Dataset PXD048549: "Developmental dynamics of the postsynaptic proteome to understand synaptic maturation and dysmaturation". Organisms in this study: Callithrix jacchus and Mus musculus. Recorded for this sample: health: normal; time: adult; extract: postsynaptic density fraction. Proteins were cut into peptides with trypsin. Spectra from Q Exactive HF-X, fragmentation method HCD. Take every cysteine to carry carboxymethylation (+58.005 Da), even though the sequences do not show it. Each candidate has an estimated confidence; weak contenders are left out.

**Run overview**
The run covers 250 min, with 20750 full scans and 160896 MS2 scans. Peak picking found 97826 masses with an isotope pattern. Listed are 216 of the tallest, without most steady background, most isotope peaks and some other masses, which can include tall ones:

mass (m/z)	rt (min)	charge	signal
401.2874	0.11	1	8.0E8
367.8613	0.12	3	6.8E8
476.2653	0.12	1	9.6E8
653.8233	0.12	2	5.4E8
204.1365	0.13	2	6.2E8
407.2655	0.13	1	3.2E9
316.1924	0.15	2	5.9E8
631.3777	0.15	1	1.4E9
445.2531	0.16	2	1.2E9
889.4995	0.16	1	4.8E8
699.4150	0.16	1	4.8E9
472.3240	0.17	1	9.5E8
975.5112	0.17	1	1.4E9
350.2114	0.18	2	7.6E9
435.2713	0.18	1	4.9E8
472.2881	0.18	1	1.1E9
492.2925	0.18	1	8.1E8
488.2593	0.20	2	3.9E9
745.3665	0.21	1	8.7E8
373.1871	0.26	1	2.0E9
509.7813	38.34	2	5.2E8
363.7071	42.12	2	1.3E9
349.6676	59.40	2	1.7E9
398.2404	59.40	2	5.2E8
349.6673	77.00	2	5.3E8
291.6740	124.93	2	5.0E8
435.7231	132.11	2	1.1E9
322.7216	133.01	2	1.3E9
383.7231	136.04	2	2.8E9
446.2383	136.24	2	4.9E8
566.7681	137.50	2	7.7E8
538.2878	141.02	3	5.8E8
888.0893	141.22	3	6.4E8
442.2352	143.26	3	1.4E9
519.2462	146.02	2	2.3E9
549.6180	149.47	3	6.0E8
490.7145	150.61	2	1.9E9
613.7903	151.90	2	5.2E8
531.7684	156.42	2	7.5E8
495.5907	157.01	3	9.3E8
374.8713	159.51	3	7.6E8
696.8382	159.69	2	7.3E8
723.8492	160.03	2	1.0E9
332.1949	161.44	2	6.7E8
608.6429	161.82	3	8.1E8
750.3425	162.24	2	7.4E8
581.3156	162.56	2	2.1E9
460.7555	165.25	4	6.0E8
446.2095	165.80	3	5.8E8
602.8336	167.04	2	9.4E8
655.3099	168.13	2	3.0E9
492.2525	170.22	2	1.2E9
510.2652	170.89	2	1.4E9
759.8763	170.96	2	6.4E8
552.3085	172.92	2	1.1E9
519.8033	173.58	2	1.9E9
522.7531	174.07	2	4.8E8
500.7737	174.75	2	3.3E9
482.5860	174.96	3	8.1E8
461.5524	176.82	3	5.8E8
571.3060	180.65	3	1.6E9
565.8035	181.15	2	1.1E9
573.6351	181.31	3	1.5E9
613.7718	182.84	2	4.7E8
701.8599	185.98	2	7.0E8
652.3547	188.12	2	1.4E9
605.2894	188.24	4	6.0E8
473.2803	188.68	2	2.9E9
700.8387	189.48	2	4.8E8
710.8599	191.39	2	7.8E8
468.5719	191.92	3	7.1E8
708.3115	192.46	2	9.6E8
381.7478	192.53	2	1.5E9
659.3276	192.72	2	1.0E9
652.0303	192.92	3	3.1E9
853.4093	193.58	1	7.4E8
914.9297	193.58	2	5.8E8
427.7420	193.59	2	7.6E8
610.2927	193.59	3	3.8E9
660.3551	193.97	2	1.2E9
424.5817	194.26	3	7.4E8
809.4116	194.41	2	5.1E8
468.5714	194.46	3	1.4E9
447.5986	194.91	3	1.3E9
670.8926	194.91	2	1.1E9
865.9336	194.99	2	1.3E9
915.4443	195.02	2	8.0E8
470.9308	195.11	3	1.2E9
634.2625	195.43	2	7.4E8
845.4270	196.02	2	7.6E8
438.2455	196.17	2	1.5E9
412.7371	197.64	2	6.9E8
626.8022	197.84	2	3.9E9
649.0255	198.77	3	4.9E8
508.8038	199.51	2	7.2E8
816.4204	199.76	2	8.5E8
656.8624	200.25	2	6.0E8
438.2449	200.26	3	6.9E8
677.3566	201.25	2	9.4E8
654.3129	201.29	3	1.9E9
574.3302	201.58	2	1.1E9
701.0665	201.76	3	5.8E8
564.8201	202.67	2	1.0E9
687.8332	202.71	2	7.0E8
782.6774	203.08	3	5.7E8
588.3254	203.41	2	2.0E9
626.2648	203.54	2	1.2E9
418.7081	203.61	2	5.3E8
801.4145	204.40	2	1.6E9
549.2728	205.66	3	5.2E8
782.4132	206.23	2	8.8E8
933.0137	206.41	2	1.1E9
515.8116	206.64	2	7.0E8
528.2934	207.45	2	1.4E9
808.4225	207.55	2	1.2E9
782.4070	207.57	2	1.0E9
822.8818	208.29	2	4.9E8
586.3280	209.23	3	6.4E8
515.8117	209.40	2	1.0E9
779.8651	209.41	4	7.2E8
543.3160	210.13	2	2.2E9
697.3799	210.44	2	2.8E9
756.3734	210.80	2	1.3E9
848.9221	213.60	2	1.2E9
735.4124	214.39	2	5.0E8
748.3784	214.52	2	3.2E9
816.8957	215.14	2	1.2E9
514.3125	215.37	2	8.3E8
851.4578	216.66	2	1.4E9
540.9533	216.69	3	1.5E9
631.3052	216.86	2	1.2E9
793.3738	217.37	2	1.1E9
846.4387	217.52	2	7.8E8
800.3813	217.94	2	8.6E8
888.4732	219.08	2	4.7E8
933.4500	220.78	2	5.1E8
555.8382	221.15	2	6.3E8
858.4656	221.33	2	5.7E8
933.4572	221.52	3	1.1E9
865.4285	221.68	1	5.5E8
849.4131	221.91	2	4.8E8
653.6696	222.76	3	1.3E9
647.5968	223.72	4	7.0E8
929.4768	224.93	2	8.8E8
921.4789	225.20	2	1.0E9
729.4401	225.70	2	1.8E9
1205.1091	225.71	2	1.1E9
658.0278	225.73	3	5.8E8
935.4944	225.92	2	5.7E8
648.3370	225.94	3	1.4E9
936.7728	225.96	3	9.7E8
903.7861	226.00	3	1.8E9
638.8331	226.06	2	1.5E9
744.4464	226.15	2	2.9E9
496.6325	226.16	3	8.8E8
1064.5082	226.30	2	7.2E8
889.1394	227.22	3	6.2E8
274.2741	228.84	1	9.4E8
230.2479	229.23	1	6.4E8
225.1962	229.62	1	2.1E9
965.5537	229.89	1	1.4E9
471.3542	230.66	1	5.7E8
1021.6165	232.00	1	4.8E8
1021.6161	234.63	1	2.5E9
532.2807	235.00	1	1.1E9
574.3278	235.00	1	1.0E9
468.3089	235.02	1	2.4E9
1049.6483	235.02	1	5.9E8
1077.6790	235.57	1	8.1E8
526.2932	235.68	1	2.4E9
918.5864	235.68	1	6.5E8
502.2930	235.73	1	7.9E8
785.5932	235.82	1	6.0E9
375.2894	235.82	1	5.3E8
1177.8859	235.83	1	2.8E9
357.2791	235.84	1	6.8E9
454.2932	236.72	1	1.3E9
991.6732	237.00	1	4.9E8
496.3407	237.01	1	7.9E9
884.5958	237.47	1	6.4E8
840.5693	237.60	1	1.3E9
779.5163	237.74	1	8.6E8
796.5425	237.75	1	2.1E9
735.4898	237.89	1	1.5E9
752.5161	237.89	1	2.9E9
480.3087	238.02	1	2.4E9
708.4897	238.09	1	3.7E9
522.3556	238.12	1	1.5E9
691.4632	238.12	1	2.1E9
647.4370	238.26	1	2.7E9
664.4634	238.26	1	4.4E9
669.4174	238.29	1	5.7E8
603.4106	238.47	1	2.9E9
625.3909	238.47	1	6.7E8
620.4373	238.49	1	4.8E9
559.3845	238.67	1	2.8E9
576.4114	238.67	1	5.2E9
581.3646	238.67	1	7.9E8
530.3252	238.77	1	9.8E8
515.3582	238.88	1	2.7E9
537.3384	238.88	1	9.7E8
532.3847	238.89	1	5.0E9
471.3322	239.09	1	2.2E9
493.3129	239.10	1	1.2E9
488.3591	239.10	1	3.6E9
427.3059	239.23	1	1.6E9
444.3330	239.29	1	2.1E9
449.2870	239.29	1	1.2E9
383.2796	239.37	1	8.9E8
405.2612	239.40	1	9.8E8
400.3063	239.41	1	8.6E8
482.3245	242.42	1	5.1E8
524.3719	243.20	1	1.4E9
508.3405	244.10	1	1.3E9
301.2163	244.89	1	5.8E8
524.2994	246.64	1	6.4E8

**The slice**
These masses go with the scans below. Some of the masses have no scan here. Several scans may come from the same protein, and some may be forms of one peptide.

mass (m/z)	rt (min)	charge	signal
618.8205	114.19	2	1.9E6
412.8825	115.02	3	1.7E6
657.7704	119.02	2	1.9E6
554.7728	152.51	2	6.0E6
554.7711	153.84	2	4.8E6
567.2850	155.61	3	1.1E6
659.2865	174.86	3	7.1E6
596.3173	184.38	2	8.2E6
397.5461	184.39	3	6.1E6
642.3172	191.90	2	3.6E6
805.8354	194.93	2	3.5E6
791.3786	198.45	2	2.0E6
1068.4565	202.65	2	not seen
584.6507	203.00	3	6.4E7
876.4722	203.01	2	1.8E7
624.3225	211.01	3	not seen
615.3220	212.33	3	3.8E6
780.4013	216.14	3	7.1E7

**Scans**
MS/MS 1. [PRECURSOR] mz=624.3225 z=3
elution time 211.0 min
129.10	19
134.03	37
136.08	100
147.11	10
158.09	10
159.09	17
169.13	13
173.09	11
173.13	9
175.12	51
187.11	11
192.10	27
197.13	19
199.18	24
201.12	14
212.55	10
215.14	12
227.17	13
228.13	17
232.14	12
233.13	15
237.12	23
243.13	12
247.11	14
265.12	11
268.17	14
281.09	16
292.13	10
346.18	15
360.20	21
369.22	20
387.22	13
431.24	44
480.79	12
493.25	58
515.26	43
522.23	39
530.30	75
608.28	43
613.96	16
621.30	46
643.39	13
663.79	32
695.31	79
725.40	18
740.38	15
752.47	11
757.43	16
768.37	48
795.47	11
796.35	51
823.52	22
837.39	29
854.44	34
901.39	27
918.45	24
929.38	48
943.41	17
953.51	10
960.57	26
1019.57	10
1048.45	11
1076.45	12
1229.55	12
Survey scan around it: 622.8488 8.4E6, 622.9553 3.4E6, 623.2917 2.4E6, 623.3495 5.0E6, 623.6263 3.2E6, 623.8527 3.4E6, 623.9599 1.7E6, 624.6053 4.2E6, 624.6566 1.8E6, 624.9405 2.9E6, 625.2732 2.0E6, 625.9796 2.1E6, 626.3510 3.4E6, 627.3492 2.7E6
Possible sequences:
#1 HTYLPLEVCNIVAGQR	0.99
Ions assigned: 175.12 = y1 +R, 360.20 = y3 +GQ, 431.24 = y4 +A, 530.30 = y5 +V, 643.39 = y6 +I, 757.43 = y7 +N, 918.45 = y8 +C, 515.26 = b4, 725.40 = b6 +PL, 854.44 = b7 +E, 953.51 = b8 +V, 158.09 = y1-NH3, 228.13 = internal VAG, 136.08 = imm. Y

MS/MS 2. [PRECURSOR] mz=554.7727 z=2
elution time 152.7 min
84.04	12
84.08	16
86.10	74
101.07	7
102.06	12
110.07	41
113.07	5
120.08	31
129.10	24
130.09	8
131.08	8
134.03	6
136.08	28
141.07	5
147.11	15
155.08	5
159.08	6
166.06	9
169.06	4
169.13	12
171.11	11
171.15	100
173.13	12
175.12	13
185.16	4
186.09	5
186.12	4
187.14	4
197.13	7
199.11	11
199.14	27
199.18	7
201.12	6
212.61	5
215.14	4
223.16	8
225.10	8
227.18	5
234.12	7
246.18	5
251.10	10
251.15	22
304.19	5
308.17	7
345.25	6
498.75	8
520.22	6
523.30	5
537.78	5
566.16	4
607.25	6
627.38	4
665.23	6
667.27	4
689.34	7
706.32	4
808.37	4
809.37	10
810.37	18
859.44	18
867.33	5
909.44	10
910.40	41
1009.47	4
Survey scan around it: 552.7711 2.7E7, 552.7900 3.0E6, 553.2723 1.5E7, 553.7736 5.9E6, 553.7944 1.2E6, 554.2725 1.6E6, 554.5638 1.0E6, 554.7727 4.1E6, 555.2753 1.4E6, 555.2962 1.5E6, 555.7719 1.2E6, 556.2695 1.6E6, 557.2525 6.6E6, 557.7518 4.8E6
Possible sequences:
#1 VVGCSCVVVK	0.99
Ions assigned: 147.11 = y1 +K, 246.18 = y2 +V, 345.25 = y3 +V, 910.40 = y8, 1009.47 = y9 +V, 199.14 = b2 +VV, 665.23 = b6, 129.10 = y1-H2O, 130.09 = y1-NH3, 171.15 = a2, 84.08 = imm. K-NH3

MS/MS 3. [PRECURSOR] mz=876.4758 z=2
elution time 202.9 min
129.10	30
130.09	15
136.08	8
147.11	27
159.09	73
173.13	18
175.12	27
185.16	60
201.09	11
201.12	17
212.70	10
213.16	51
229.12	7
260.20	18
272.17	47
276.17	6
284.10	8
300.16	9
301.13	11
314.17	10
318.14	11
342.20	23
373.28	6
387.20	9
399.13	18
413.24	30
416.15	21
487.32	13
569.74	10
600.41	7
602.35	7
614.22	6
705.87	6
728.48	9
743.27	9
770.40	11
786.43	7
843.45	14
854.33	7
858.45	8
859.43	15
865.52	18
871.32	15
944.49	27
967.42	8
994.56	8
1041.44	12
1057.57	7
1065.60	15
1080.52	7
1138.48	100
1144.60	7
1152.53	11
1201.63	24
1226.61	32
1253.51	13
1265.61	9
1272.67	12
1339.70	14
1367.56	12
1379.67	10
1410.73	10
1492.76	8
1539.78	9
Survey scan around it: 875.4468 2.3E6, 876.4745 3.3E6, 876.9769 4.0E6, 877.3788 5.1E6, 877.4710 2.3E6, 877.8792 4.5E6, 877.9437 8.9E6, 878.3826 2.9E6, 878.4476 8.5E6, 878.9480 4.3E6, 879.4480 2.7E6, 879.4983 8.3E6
Possible sequences:
#1 LVEALCAEHQINLIK	0.99
Ions assigned: 147.11 = y1 +K, 260.20 = y2 +I, 373.28 = y3 +L, 487.32 = y4 +N, 600.41 = y5 +I, 728.48 = y6 +Q, 865.52 = y7 +H, 994.56 = y8 +E, 1065.60 = y9 +A, 1226.61 = y10 +C, 1339.70 = y11 +L, 1410.73 = y12 +A, 705.87 = y12++, 1539.78 = y13 +E, 770.40 = y13++, 213.16 = b2 +LV, 342.20 = b3 +E, 413.24 = b4 +A, 1152.53 = b10, 1265.61 = b11 +I, 1379.67 = b12 +N, 1492.76 = b13 +L, 129.10 = y1-H2O, 130.09 = y1-NH3, 185.16 = a2, 314.17 = internal EAL

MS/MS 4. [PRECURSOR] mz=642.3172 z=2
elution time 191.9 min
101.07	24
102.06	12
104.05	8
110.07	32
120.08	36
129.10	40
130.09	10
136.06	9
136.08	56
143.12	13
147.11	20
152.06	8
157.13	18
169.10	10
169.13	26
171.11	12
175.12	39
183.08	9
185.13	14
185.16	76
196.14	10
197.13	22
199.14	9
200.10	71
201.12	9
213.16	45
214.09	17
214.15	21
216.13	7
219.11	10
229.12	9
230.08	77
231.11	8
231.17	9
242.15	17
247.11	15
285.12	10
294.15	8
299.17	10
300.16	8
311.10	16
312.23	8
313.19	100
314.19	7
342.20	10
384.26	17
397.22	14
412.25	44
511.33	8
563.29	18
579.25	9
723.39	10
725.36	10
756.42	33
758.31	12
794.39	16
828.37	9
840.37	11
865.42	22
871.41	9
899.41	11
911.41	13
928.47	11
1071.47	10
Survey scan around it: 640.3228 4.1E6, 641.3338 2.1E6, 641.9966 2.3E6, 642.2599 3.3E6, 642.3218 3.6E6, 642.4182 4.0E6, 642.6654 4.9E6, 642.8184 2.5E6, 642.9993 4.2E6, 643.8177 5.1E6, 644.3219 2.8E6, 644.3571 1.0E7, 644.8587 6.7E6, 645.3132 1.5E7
Relative to scan 3, the neutral mass is about 468.32 Da lighter. Shared peaks include scan 3's b2 and b3. Shifted by that mass: that scan's y10 to 758.31 (y6 here), y13 to 1071.47 (y9 here).
Possible sequences:
#1 LVEALCAEHQI	0.70
Ions assigned: 397.22 = y3 +HQI, 758.31 = y6 +CAE, 871.41 = y7 +L, 1071.47 = y9 +EA, 213.16 = b2 +LV, 342.20 = b3 +E, 242.15 = y2-H2O, 185.16 = a2, 101.07 = imm. Q, 102.06 = imm. E, 110.07 = imm. H

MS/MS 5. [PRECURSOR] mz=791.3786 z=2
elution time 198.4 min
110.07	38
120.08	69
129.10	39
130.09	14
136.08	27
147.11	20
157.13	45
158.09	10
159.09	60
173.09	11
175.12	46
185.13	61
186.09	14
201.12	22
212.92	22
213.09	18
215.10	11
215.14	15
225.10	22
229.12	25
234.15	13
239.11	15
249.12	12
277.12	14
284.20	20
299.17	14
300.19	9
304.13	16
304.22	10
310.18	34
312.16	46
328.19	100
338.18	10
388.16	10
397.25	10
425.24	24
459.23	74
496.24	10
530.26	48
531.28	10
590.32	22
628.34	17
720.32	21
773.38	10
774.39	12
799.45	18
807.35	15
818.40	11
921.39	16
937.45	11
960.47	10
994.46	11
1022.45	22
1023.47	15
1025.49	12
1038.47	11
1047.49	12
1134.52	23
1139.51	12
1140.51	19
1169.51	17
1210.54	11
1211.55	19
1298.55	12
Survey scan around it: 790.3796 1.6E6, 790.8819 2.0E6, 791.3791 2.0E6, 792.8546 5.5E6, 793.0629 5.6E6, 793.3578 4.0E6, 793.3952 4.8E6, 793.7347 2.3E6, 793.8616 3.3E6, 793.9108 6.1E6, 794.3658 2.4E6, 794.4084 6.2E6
Possible sequences:
#1 ALVEFTNSPDCLSK	0.99
Ions assigned: 147.11 = y1 +K, 234.15 = y2 +S, 720.32 = y6, 807.35 = y7 +S, 921.39 = y8 +N, 1022.45 = y9 +T, 1169.51 = y10 +F, 1298.55 = y11 +E, 185.13 = b2 +AL, 284.20 = b3 +V, 129.10 = y1-H2O, 130.09 = y1-NH3, 157.13 = a2, 120.08 = imm. F

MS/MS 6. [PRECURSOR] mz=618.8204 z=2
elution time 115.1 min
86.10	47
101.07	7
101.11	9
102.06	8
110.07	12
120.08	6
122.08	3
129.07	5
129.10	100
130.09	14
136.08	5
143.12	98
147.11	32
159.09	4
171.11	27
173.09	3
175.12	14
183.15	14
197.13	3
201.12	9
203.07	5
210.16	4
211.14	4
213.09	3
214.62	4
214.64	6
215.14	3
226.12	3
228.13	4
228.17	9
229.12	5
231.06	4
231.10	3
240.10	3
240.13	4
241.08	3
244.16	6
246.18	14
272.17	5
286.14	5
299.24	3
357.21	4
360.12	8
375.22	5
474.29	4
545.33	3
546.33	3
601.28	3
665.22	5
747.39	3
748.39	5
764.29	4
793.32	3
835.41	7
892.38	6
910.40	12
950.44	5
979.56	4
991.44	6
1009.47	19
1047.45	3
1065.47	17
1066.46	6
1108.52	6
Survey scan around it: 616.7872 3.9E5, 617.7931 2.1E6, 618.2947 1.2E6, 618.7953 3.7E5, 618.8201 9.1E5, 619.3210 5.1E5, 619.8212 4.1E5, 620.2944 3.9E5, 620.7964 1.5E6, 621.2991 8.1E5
Against scan 2, the neutral mass is about 128.10 Da heavier. The peaks in common include that scan's y1, y2, y8 and y9. Shifted by that mass: that scan's b6 to 793.32 (b7 here).
Possible sequences:
#1 KVVGCSCVVVK	0.99
Ions assigned: 147.11 = y1 +K, 246.18 = y2 +V, 910.40 = y8, 1009.47 = y9 +V, 1108.52 = y10 +V, 228.17 = b2 +KV, 793.32 = b7, 892.38 = b8 +V, 991.44 = b9 +V, 129.10 = y1-H2O, 130.09 = y1-NH3, 210.16 = b2-H2O, 211.14 = b2-NH3, 101.11 = a1, 299.24 = a3

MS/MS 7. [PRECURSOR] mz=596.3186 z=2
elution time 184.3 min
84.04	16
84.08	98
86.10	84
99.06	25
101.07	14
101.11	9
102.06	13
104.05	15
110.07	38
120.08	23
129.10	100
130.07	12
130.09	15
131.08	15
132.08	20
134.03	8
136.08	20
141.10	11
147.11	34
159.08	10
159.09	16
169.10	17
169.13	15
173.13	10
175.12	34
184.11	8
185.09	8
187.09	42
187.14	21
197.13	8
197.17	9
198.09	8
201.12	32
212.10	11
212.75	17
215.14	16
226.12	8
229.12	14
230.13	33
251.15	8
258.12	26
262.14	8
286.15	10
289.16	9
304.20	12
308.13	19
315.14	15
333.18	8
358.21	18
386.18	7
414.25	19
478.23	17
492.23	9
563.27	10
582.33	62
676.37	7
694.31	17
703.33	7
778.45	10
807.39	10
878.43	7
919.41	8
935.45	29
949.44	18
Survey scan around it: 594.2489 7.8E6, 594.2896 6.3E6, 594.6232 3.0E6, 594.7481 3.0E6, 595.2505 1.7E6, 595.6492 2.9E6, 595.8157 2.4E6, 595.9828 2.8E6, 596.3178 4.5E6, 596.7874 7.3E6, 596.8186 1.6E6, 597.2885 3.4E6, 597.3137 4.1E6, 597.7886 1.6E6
Possible sequences:
#1 KLGEWVGLCK selected as M+1	0.70
Ions assigned: 147.11 = y1 +K, 308.13 = y2 +C, 478.23 = y4 +GL, 949.44 = y8, 129.10 = y1-H2O, 130.09 = y1-NH3, 101.11 = a1, 84.04 = imm. E-H2O, 84.08 = imm. K-NH3, 86.10 = imm. L/I, 102.06 = imm. E, 159.09 = imm. W

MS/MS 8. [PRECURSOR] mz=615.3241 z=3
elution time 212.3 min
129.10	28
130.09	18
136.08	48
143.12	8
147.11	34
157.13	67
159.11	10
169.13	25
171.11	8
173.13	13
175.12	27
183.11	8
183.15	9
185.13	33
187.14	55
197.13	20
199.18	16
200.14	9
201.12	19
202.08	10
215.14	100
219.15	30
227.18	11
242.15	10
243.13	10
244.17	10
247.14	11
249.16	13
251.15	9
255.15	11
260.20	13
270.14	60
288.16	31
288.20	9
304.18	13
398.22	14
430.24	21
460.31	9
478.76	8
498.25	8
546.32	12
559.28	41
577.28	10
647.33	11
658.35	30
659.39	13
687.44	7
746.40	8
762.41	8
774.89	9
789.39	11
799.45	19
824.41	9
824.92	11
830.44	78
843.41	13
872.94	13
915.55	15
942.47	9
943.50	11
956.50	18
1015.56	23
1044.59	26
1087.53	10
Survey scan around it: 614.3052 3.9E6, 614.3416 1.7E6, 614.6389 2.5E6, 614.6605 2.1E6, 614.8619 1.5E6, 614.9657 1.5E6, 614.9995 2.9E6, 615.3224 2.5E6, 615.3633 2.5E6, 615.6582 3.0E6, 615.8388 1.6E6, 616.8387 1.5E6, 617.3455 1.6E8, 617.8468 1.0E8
Possible sequences:
#1 VPVFRPMDLMVEASPR	0.99
Ions assigned: 175.12 = y1 +R, 430.24 = y4 +ASP, 559.28 = y5 +E, 658.35 = y6 +V, 789.39 = y7 +M, 774.89 = y13++, 824.41 = y14++ +V, 872.94 = y15++ +P, 197.13 = b2 +VP, 942.47 = b8, 255.15 = y2-NH3, 169.13 = a2, 824.92 = y14++ isotope

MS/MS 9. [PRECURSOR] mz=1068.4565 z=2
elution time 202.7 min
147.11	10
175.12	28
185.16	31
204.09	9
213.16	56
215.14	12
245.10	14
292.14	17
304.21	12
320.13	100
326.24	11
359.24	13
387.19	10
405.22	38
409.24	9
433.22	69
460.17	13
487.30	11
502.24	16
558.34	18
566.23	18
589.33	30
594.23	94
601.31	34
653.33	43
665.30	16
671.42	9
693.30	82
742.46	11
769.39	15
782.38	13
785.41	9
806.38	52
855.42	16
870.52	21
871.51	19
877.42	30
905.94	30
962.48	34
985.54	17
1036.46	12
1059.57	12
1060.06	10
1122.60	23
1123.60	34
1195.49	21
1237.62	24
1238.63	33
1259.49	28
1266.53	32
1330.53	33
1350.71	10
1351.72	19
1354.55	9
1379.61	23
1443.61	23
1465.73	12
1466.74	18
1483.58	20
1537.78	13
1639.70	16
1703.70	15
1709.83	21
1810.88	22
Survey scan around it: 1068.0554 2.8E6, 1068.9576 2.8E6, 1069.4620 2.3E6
Possible sequences:
#1 [Gln->pyro-Glu]-QAHLCVLASNCDEPM[Oxidation]YVK	0.99
Ions assigned: 147.11 = y1 +K, 409.24 = y3 +YV, 653.33 = y5 +PM[Oxidation], 782.38 = y6 +E, 1259.49 = y10, 1330.53 = y11 +A, 1443.61 = y12 +L, 1703.70 = y14 +CV, 320.13 = b3 +[Gln->pyro-Glu]-QAH, 433.22 = b4 +L, 594.23 = b5 +C, 693.30 = b6 +V, 806.38 = b7 +L, 877.42 = b8 +A, 1354.55 = b12, 1483.58 = b13 +E, 589.33 = y5-CH4SO, 1195.49 = y10-CH4SO, 1266.53 = y11-CH4SO, 1379.61 = y12-CH4SO, 1639.70 = y14-CH4SO, 292.14 = a3, 405.22 = a4, 566.23 = a5, 665.30 = a6, 1036.46 = p-CH4SO++, 185.16 = internal VL-CO, 213.16 = internal VL, 245.10 = internal PM[Oxidation]

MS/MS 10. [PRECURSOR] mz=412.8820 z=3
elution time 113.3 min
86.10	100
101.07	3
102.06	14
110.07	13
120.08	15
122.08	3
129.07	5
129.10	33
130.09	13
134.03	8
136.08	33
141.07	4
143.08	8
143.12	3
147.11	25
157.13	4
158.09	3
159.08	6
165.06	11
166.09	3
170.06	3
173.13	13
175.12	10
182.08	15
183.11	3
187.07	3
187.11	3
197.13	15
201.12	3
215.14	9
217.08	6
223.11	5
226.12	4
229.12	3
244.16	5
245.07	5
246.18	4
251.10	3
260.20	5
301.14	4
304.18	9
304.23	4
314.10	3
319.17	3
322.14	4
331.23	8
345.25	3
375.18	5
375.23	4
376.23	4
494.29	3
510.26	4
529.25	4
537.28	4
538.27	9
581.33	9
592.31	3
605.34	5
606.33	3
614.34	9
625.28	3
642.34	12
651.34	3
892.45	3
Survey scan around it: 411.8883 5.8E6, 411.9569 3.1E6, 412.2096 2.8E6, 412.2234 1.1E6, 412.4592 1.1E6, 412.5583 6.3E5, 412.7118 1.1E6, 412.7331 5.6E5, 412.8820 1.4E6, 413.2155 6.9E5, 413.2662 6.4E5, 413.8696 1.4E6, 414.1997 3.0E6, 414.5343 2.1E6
Against scan 2, this peptide measures about 128.09 Da heavier. Shared peaks include that scan's y1, y2 and y3.
Possible sequences:
#1 KVVGCSCVVVK	0.90
Ions assigned: 147.11 = y1 +K, 246.18 = y2 +V, 345.25 = y3 +V, 173.13 = y3++, 605.34 = y5 +CV, 129.10 = y1-H2O, 130.09 = y1-NH3

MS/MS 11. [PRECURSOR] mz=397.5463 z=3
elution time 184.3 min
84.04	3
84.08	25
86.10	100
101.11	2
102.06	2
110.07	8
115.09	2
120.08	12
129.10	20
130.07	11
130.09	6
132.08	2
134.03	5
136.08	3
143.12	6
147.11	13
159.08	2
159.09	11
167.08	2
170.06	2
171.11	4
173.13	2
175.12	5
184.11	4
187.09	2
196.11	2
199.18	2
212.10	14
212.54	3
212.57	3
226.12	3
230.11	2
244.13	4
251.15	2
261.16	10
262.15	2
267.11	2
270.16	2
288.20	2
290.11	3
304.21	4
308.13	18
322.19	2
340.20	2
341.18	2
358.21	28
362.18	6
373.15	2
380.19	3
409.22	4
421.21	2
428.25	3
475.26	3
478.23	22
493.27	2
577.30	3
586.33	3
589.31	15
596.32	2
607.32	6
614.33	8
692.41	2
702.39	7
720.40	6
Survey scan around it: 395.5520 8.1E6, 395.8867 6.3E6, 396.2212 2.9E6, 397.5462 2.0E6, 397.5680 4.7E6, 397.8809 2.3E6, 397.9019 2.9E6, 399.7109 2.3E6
Possible sequences:
#1 KLGEWVGLCK	0.99
Ions assigned: 147.11 = y1 +K, 308.13 = y2 +C, 421.21 = y3 +L, 478.23 = y4 +G, 577.30 = y5 +V, 428.25 = b4, 614.33 = b5 +W, 129.10 = y1-H2O, 130.09 = y1-NH3, 290.11 = y2-H2O, 596.32 = b5-H2O, 101.11 = a1, 586.33 = a5, 143.12 = internal LG-CO, 171.11 = internal LG, 373.15 = internal GEW, 84.04 = imm. E-H2O, 84.08 = imm. K-NH3, 86.10 = imm. L/I, 102.06 = imm. E, 159.09 = imm. W

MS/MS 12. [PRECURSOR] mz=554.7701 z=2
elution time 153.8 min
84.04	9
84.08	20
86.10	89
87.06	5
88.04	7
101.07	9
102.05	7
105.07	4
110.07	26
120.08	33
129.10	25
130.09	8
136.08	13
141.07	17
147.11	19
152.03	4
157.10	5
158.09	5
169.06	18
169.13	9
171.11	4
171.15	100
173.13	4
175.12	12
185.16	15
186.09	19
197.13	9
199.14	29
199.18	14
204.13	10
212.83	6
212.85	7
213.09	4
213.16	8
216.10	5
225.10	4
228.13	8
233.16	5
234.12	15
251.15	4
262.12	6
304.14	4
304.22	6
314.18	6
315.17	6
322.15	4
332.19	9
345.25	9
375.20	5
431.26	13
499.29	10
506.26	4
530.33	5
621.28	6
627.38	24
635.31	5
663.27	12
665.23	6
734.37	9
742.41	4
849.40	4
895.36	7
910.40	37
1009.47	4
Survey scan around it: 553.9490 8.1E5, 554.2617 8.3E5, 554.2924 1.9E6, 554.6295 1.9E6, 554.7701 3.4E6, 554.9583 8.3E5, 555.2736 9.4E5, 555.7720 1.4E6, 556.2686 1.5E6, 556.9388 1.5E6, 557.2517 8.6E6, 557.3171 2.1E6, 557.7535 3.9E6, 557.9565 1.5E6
The same precursor as scan 2. Recurring here: scan 2's b2, b6, y1, y3, y8 and y9.
Possible sequences:
#1 VVGCSCVVVK	0.99
Ions assigned: 147.11 = y1 +K, 345.25 = y3 +VV, 910.40 = y8, 1009.47 = y9 +V, 199.14 = b2 +VV, 665.23 = b6, 129.10 = y1-H2O, 130.09 = y1-NH3, 171.15 = a2, 84.08 = imm. K-NH3

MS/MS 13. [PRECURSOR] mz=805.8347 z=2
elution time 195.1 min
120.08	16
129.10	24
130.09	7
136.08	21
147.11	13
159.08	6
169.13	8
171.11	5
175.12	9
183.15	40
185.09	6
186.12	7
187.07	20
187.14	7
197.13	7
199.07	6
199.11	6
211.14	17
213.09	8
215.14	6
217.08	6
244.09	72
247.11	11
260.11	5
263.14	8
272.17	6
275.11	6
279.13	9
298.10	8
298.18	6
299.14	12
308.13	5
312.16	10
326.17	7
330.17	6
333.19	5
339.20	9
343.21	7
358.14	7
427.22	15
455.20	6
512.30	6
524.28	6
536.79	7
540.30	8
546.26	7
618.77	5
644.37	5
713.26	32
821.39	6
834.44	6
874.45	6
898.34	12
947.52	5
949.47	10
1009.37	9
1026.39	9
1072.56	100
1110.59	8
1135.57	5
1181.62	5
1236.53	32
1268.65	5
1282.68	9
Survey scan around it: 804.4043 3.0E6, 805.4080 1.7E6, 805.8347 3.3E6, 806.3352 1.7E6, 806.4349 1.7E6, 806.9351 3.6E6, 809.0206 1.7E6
Possible sequences:
#1 DAGMPIQGQPCFCK	0.99
Ions assigned: 147.11 = y1 +K, 308.13 = y2 +C, 713.26 = y5 +PCF, 898.34 = y7 +GQ, 1026.39 = y8 +Q, 1236.53 = y10 +PI, 618.77 = y10++, 187.07 = b2 +DA, 244.09 = b3 +G, 129.10 = y1-H2O, 130.09 = y1-NH3, 1009.37 = y8-NH3, 159.08 = a2, 260.11 = internal AGM, 339.20 = internal PIQ, 524.28 = internal PIQGQ, 120.08 = imm. F

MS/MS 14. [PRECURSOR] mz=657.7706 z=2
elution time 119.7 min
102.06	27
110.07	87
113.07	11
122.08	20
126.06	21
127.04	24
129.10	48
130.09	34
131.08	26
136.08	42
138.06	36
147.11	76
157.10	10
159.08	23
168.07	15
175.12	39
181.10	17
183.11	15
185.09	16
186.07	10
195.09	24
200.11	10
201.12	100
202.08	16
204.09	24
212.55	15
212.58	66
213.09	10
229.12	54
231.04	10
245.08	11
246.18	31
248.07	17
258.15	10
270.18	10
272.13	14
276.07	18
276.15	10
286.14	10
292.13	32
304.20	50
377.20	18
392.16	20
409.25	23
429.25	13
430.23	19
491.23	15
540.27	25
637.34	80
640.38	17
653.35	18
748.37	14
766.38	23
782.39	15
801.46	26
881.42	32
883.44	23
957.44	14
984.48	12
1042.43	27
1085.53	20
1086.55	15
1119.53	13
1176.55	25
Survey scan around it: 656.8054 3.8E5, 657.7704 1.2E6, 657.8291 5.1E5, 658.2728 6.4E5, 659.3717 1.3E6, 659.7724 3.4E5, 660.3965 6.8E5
Possible sequences:
#1 ASNCDEPMYVK	0.99
Ions assigned: 147.11 = y1 +K, 246.18 = y2 +V, 409.25 = y3 +Y, 637.34 = y5 +PM, 766.38 = y6 +E, 881.42 = y7 +D, 1042.43 = y8 +C, 159.08 = b2 +AS, 129.10 = y1-H2O, 130.09 = y1-NH3, 748.37 = y6-H2O, 131.08 = a2, 392.16 = internal PMY, 491.23 = internal PMYV, 102.06 = imm. E, 136.08 = imm. Y

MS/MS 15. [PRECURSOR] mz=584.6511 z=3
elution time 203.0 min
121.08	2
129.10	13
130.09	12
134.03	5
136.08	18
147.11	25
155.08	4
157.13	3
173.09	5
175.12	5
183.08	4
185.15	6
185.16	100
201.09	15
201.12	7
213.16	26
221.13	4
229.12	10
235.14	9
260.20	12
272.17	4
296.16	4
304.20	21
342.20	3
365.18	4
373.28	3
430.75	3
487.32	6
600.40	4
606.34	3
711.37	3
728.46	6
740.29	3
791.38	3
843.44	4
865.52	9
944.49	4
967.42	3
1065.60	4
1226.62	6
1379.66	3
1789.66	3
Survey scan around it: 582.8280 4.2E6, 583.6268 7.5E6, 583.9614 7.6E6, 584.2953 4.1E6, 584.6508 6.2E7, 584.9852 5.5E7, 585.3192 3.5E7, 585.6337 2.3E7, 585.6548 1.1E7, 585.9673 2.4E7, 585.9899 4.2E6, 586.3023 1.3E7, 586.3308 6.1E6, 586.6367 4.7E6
Same neutral mass as scan 3, in a different charge state and at about the same time. Shared peaks include scan 3's y1, y2, y3, y4, y5, y7, y9 and y10.
Possible sequences:
#1 LVEALCAEHQINLIK	0.99
Ions assigned: 147.11 = y1 +K, 260.20 = y2 +I, 373.28 = y3 +L, 487.32 = y4 +N, 600.40 = y5 +I, 728.46 = y6 +Q, 865.52 = y7 +H, 1065.60 = y9 +AE, 1226.62 = y10 +C, 213.16 = b2 +LV, 342.20 = b3 +E, 1379.66 = b12, 129.10 = y1-H2O, 130.09 = y1-NH3, 185.16 = a2, 173.09 = internal EA-CO, 183.08 = internal EA-H2O, 201.09 = internal EA, 201.12 = internal VE-CO, 229.12 = internal VE

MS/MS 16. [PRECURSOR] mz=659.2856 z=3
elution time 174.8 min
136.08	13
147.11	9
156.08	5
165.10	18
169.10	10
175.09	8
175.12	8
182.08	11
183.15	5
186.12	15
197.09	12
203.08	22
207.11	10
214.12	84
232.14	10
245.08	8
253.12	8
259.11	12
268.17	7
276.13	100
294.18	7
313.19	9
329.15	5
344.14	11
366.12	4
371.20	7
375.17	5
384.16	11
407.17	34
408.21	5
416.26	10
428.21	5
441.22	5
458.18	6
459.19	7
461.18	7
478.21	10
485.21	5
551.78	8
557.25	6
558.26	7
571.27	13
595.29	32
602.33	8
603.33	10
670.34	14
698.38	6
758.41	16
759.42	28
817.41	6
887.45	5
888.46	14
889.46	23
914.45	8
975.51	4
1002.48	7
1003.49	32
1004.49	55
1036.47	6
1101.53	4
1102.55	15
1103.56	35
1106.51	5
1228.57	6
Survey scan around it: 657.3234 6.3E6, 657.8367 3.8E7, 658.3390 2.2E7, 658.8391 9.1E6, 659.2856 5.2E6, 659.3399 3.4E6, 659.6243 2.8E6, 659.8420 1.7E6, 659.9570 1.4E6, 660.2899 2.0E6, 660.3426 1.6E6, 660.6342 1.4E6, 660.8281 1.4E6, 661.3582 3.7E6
Possible sequences:
#1 AEFHPNSCNTFVYSSSK	0.90
Ions assigned: 147.11 = y1 +K, 408.21 = y4 +SSS, 571.27 = y5 +Y, 670.34 = y6 +V, 817.41 = y7 +F, 485.21 = b4, 136.08 = imm. Y

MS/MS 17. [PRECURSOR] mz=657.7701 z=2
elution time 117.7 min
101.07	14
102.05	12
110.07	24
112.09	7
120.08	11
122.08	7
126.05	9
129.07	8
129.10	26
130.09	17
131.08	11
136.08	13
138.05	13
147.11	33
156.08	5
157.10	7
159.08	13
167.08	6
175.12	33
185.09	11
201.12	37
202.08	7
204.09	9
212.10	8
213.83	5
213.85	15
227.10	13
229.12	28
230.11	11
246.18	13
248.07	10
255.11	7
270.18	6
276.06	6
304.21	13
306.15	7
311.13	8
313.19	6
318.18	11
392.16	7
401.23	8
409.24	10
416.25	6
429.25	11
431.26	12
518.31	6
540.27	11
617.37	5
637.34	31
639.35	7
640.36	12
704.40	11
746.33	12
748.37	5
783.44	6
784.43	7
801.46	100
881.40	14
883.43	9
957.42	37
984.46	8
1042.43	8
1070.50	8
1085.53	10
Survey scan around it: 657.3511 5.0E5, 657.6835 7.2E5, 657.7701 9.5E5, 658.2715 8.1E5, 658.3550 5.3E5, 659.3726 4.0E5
The same precursor as scan 14, but 2 min earlier. The peaks in common include that scan's b2, y1, y2, y3, y5 and y7.
Possible sequences:
#1 ASNCDEPMYVK	0.99
Ions assigned: 147.11 = y1 +K, 246.18 = y2 +V, 409.24 = y3 +Y, 637.34 = y5 +PM, 881.40 = y7 +DE, 159.08 = b2 +AS, 129.10 = y1-H2O, 130.09 = y1-NH3, 748.37 = y6-H2O, 255.11 = b3-H2O, 131.08 = a2, 392.16 = internal PMY, 102.05 = imm. E, 136.08 = imm. Y

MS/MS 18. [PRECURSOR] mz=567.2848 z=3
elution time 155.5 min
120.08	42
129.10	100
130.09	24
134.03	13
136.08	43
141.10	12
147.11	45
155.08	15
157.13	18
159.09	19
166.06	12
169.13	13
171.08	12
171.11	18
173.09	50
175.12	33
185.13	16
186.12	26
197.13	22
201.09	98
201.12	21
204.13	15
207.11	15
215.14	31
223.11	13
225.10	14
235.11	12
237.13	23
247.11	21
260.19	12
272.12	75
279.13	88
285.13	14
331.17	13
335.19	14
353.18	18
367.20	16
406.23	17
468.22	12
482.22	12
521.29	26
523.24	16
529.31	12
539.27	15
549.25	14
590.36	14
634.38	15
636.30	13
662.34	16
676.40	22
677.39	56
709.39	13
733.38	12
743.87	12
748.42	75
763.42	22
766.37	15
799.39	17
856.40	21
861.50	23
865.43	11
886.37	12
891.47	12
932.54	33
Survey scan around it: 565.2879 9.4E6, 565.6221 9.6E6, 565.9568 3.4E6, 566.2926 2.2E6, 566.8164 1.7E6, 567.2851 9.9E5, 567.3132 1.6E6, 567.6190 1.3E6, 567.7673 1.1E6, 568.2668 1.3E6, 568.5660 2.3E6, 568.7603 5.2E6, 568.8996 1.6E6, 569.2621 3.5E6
Possible sequences:
#1 KVVGCSCVVVKDYGK	0.90
Ions assigned: 147.11 = y1 +K, 204.13 = y2 +G, 367.20 = y3 +Y, 482.22 = y4 +D, 709.39 = y6 +VK, 129.10 = y1-H2O, 130.09 = y1-NH3, 186.12 = y2-H2O, 136.08 = imm. Y
Likely interfering peptide: AEALASAIASTK/2 at m/z 566.81, with 201.09 = b2, 272.12 = b3, 335.19 = y3, 406.23 = y4, 677.39 = y7, 748.42 = y8, 861.50 = y9, 932.54 = y10

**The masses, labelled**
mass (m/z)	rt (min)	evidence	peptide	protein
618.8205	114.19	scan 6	KVVGCSCVVVK	Rps12
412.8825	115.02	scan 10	KVVGCSCVVVK	Rps12
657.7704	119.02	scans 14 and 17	ASNCDEPMYVK	Rps12
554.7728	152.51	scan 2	VVGCSCVVVK	Rps12
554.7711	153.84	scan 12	VVGCSCVVVK	Rps12
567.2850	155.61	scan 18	KVVGCSCVVVKDYGK	Rps12
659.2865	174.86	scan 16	AEFHPNSCNTFVYSSSK	Ppp2r2a
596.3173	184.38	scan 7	KLGEWVGLCK selected as M+1 (uncertain)	Rps12, if the peptide is right
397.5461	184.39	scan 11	KLGEWVGLCK	Rps12
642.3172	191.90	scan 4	LVEALCAEHQI (uncertain)	Rps12, if the peptide is right
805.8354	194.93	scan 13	DAGMPIQGQPCFCK	Ago2 (or a close relative)
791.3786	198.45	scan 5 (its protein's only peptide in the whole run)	ALVEFTNSPDCLSK	Xpo7 (rests on one peptide)
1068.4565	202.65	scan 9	[Gln->pyro-Glu]-QAHLCVLASNCDEPM[Oxidation]YVK	Rps12
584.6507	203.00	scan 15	LVEALCAEHQINLIK	Rps12
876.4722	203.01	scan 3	LVEALCAEHQINLIK	Rps12
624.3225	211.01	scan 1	HTYLPLEVCNIVAGQR	Ago2 (or a close relative)
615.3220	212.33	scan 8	VPVFRPMDLMVEASPR	Ppp2r2a
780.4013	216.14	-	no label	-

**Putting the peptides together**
- Scans 1 and 13: 2 peptides of Protein argonaute-2 (Ago2, Q8CJG0, Mus musculus). These scans cover residues 337-352 and 481-494 of its 860 residues. Each could also come from a close relative.
- Scans 2, 3, 6, 9, 10, 11, 12, 14, 15, 17 and 18: 7 peptides of Small ribosomal subunit protein eS12 (Rps12, P63323, Mus musculus). These scans cover residues 46-78, 84-93 and 102-116 of its 132 residues. Scans 4 and 7 may belong here too.
- Scans 8 and 16: 2 peptides of Serine/threonine-protein phosphatase 2A 55 kDa regulatory subunit B alpha isoform (Ppp2r2a, Q6P1F6, Mus musculus). These scans cover residues 154-169 and 232-248 of its 447 residues.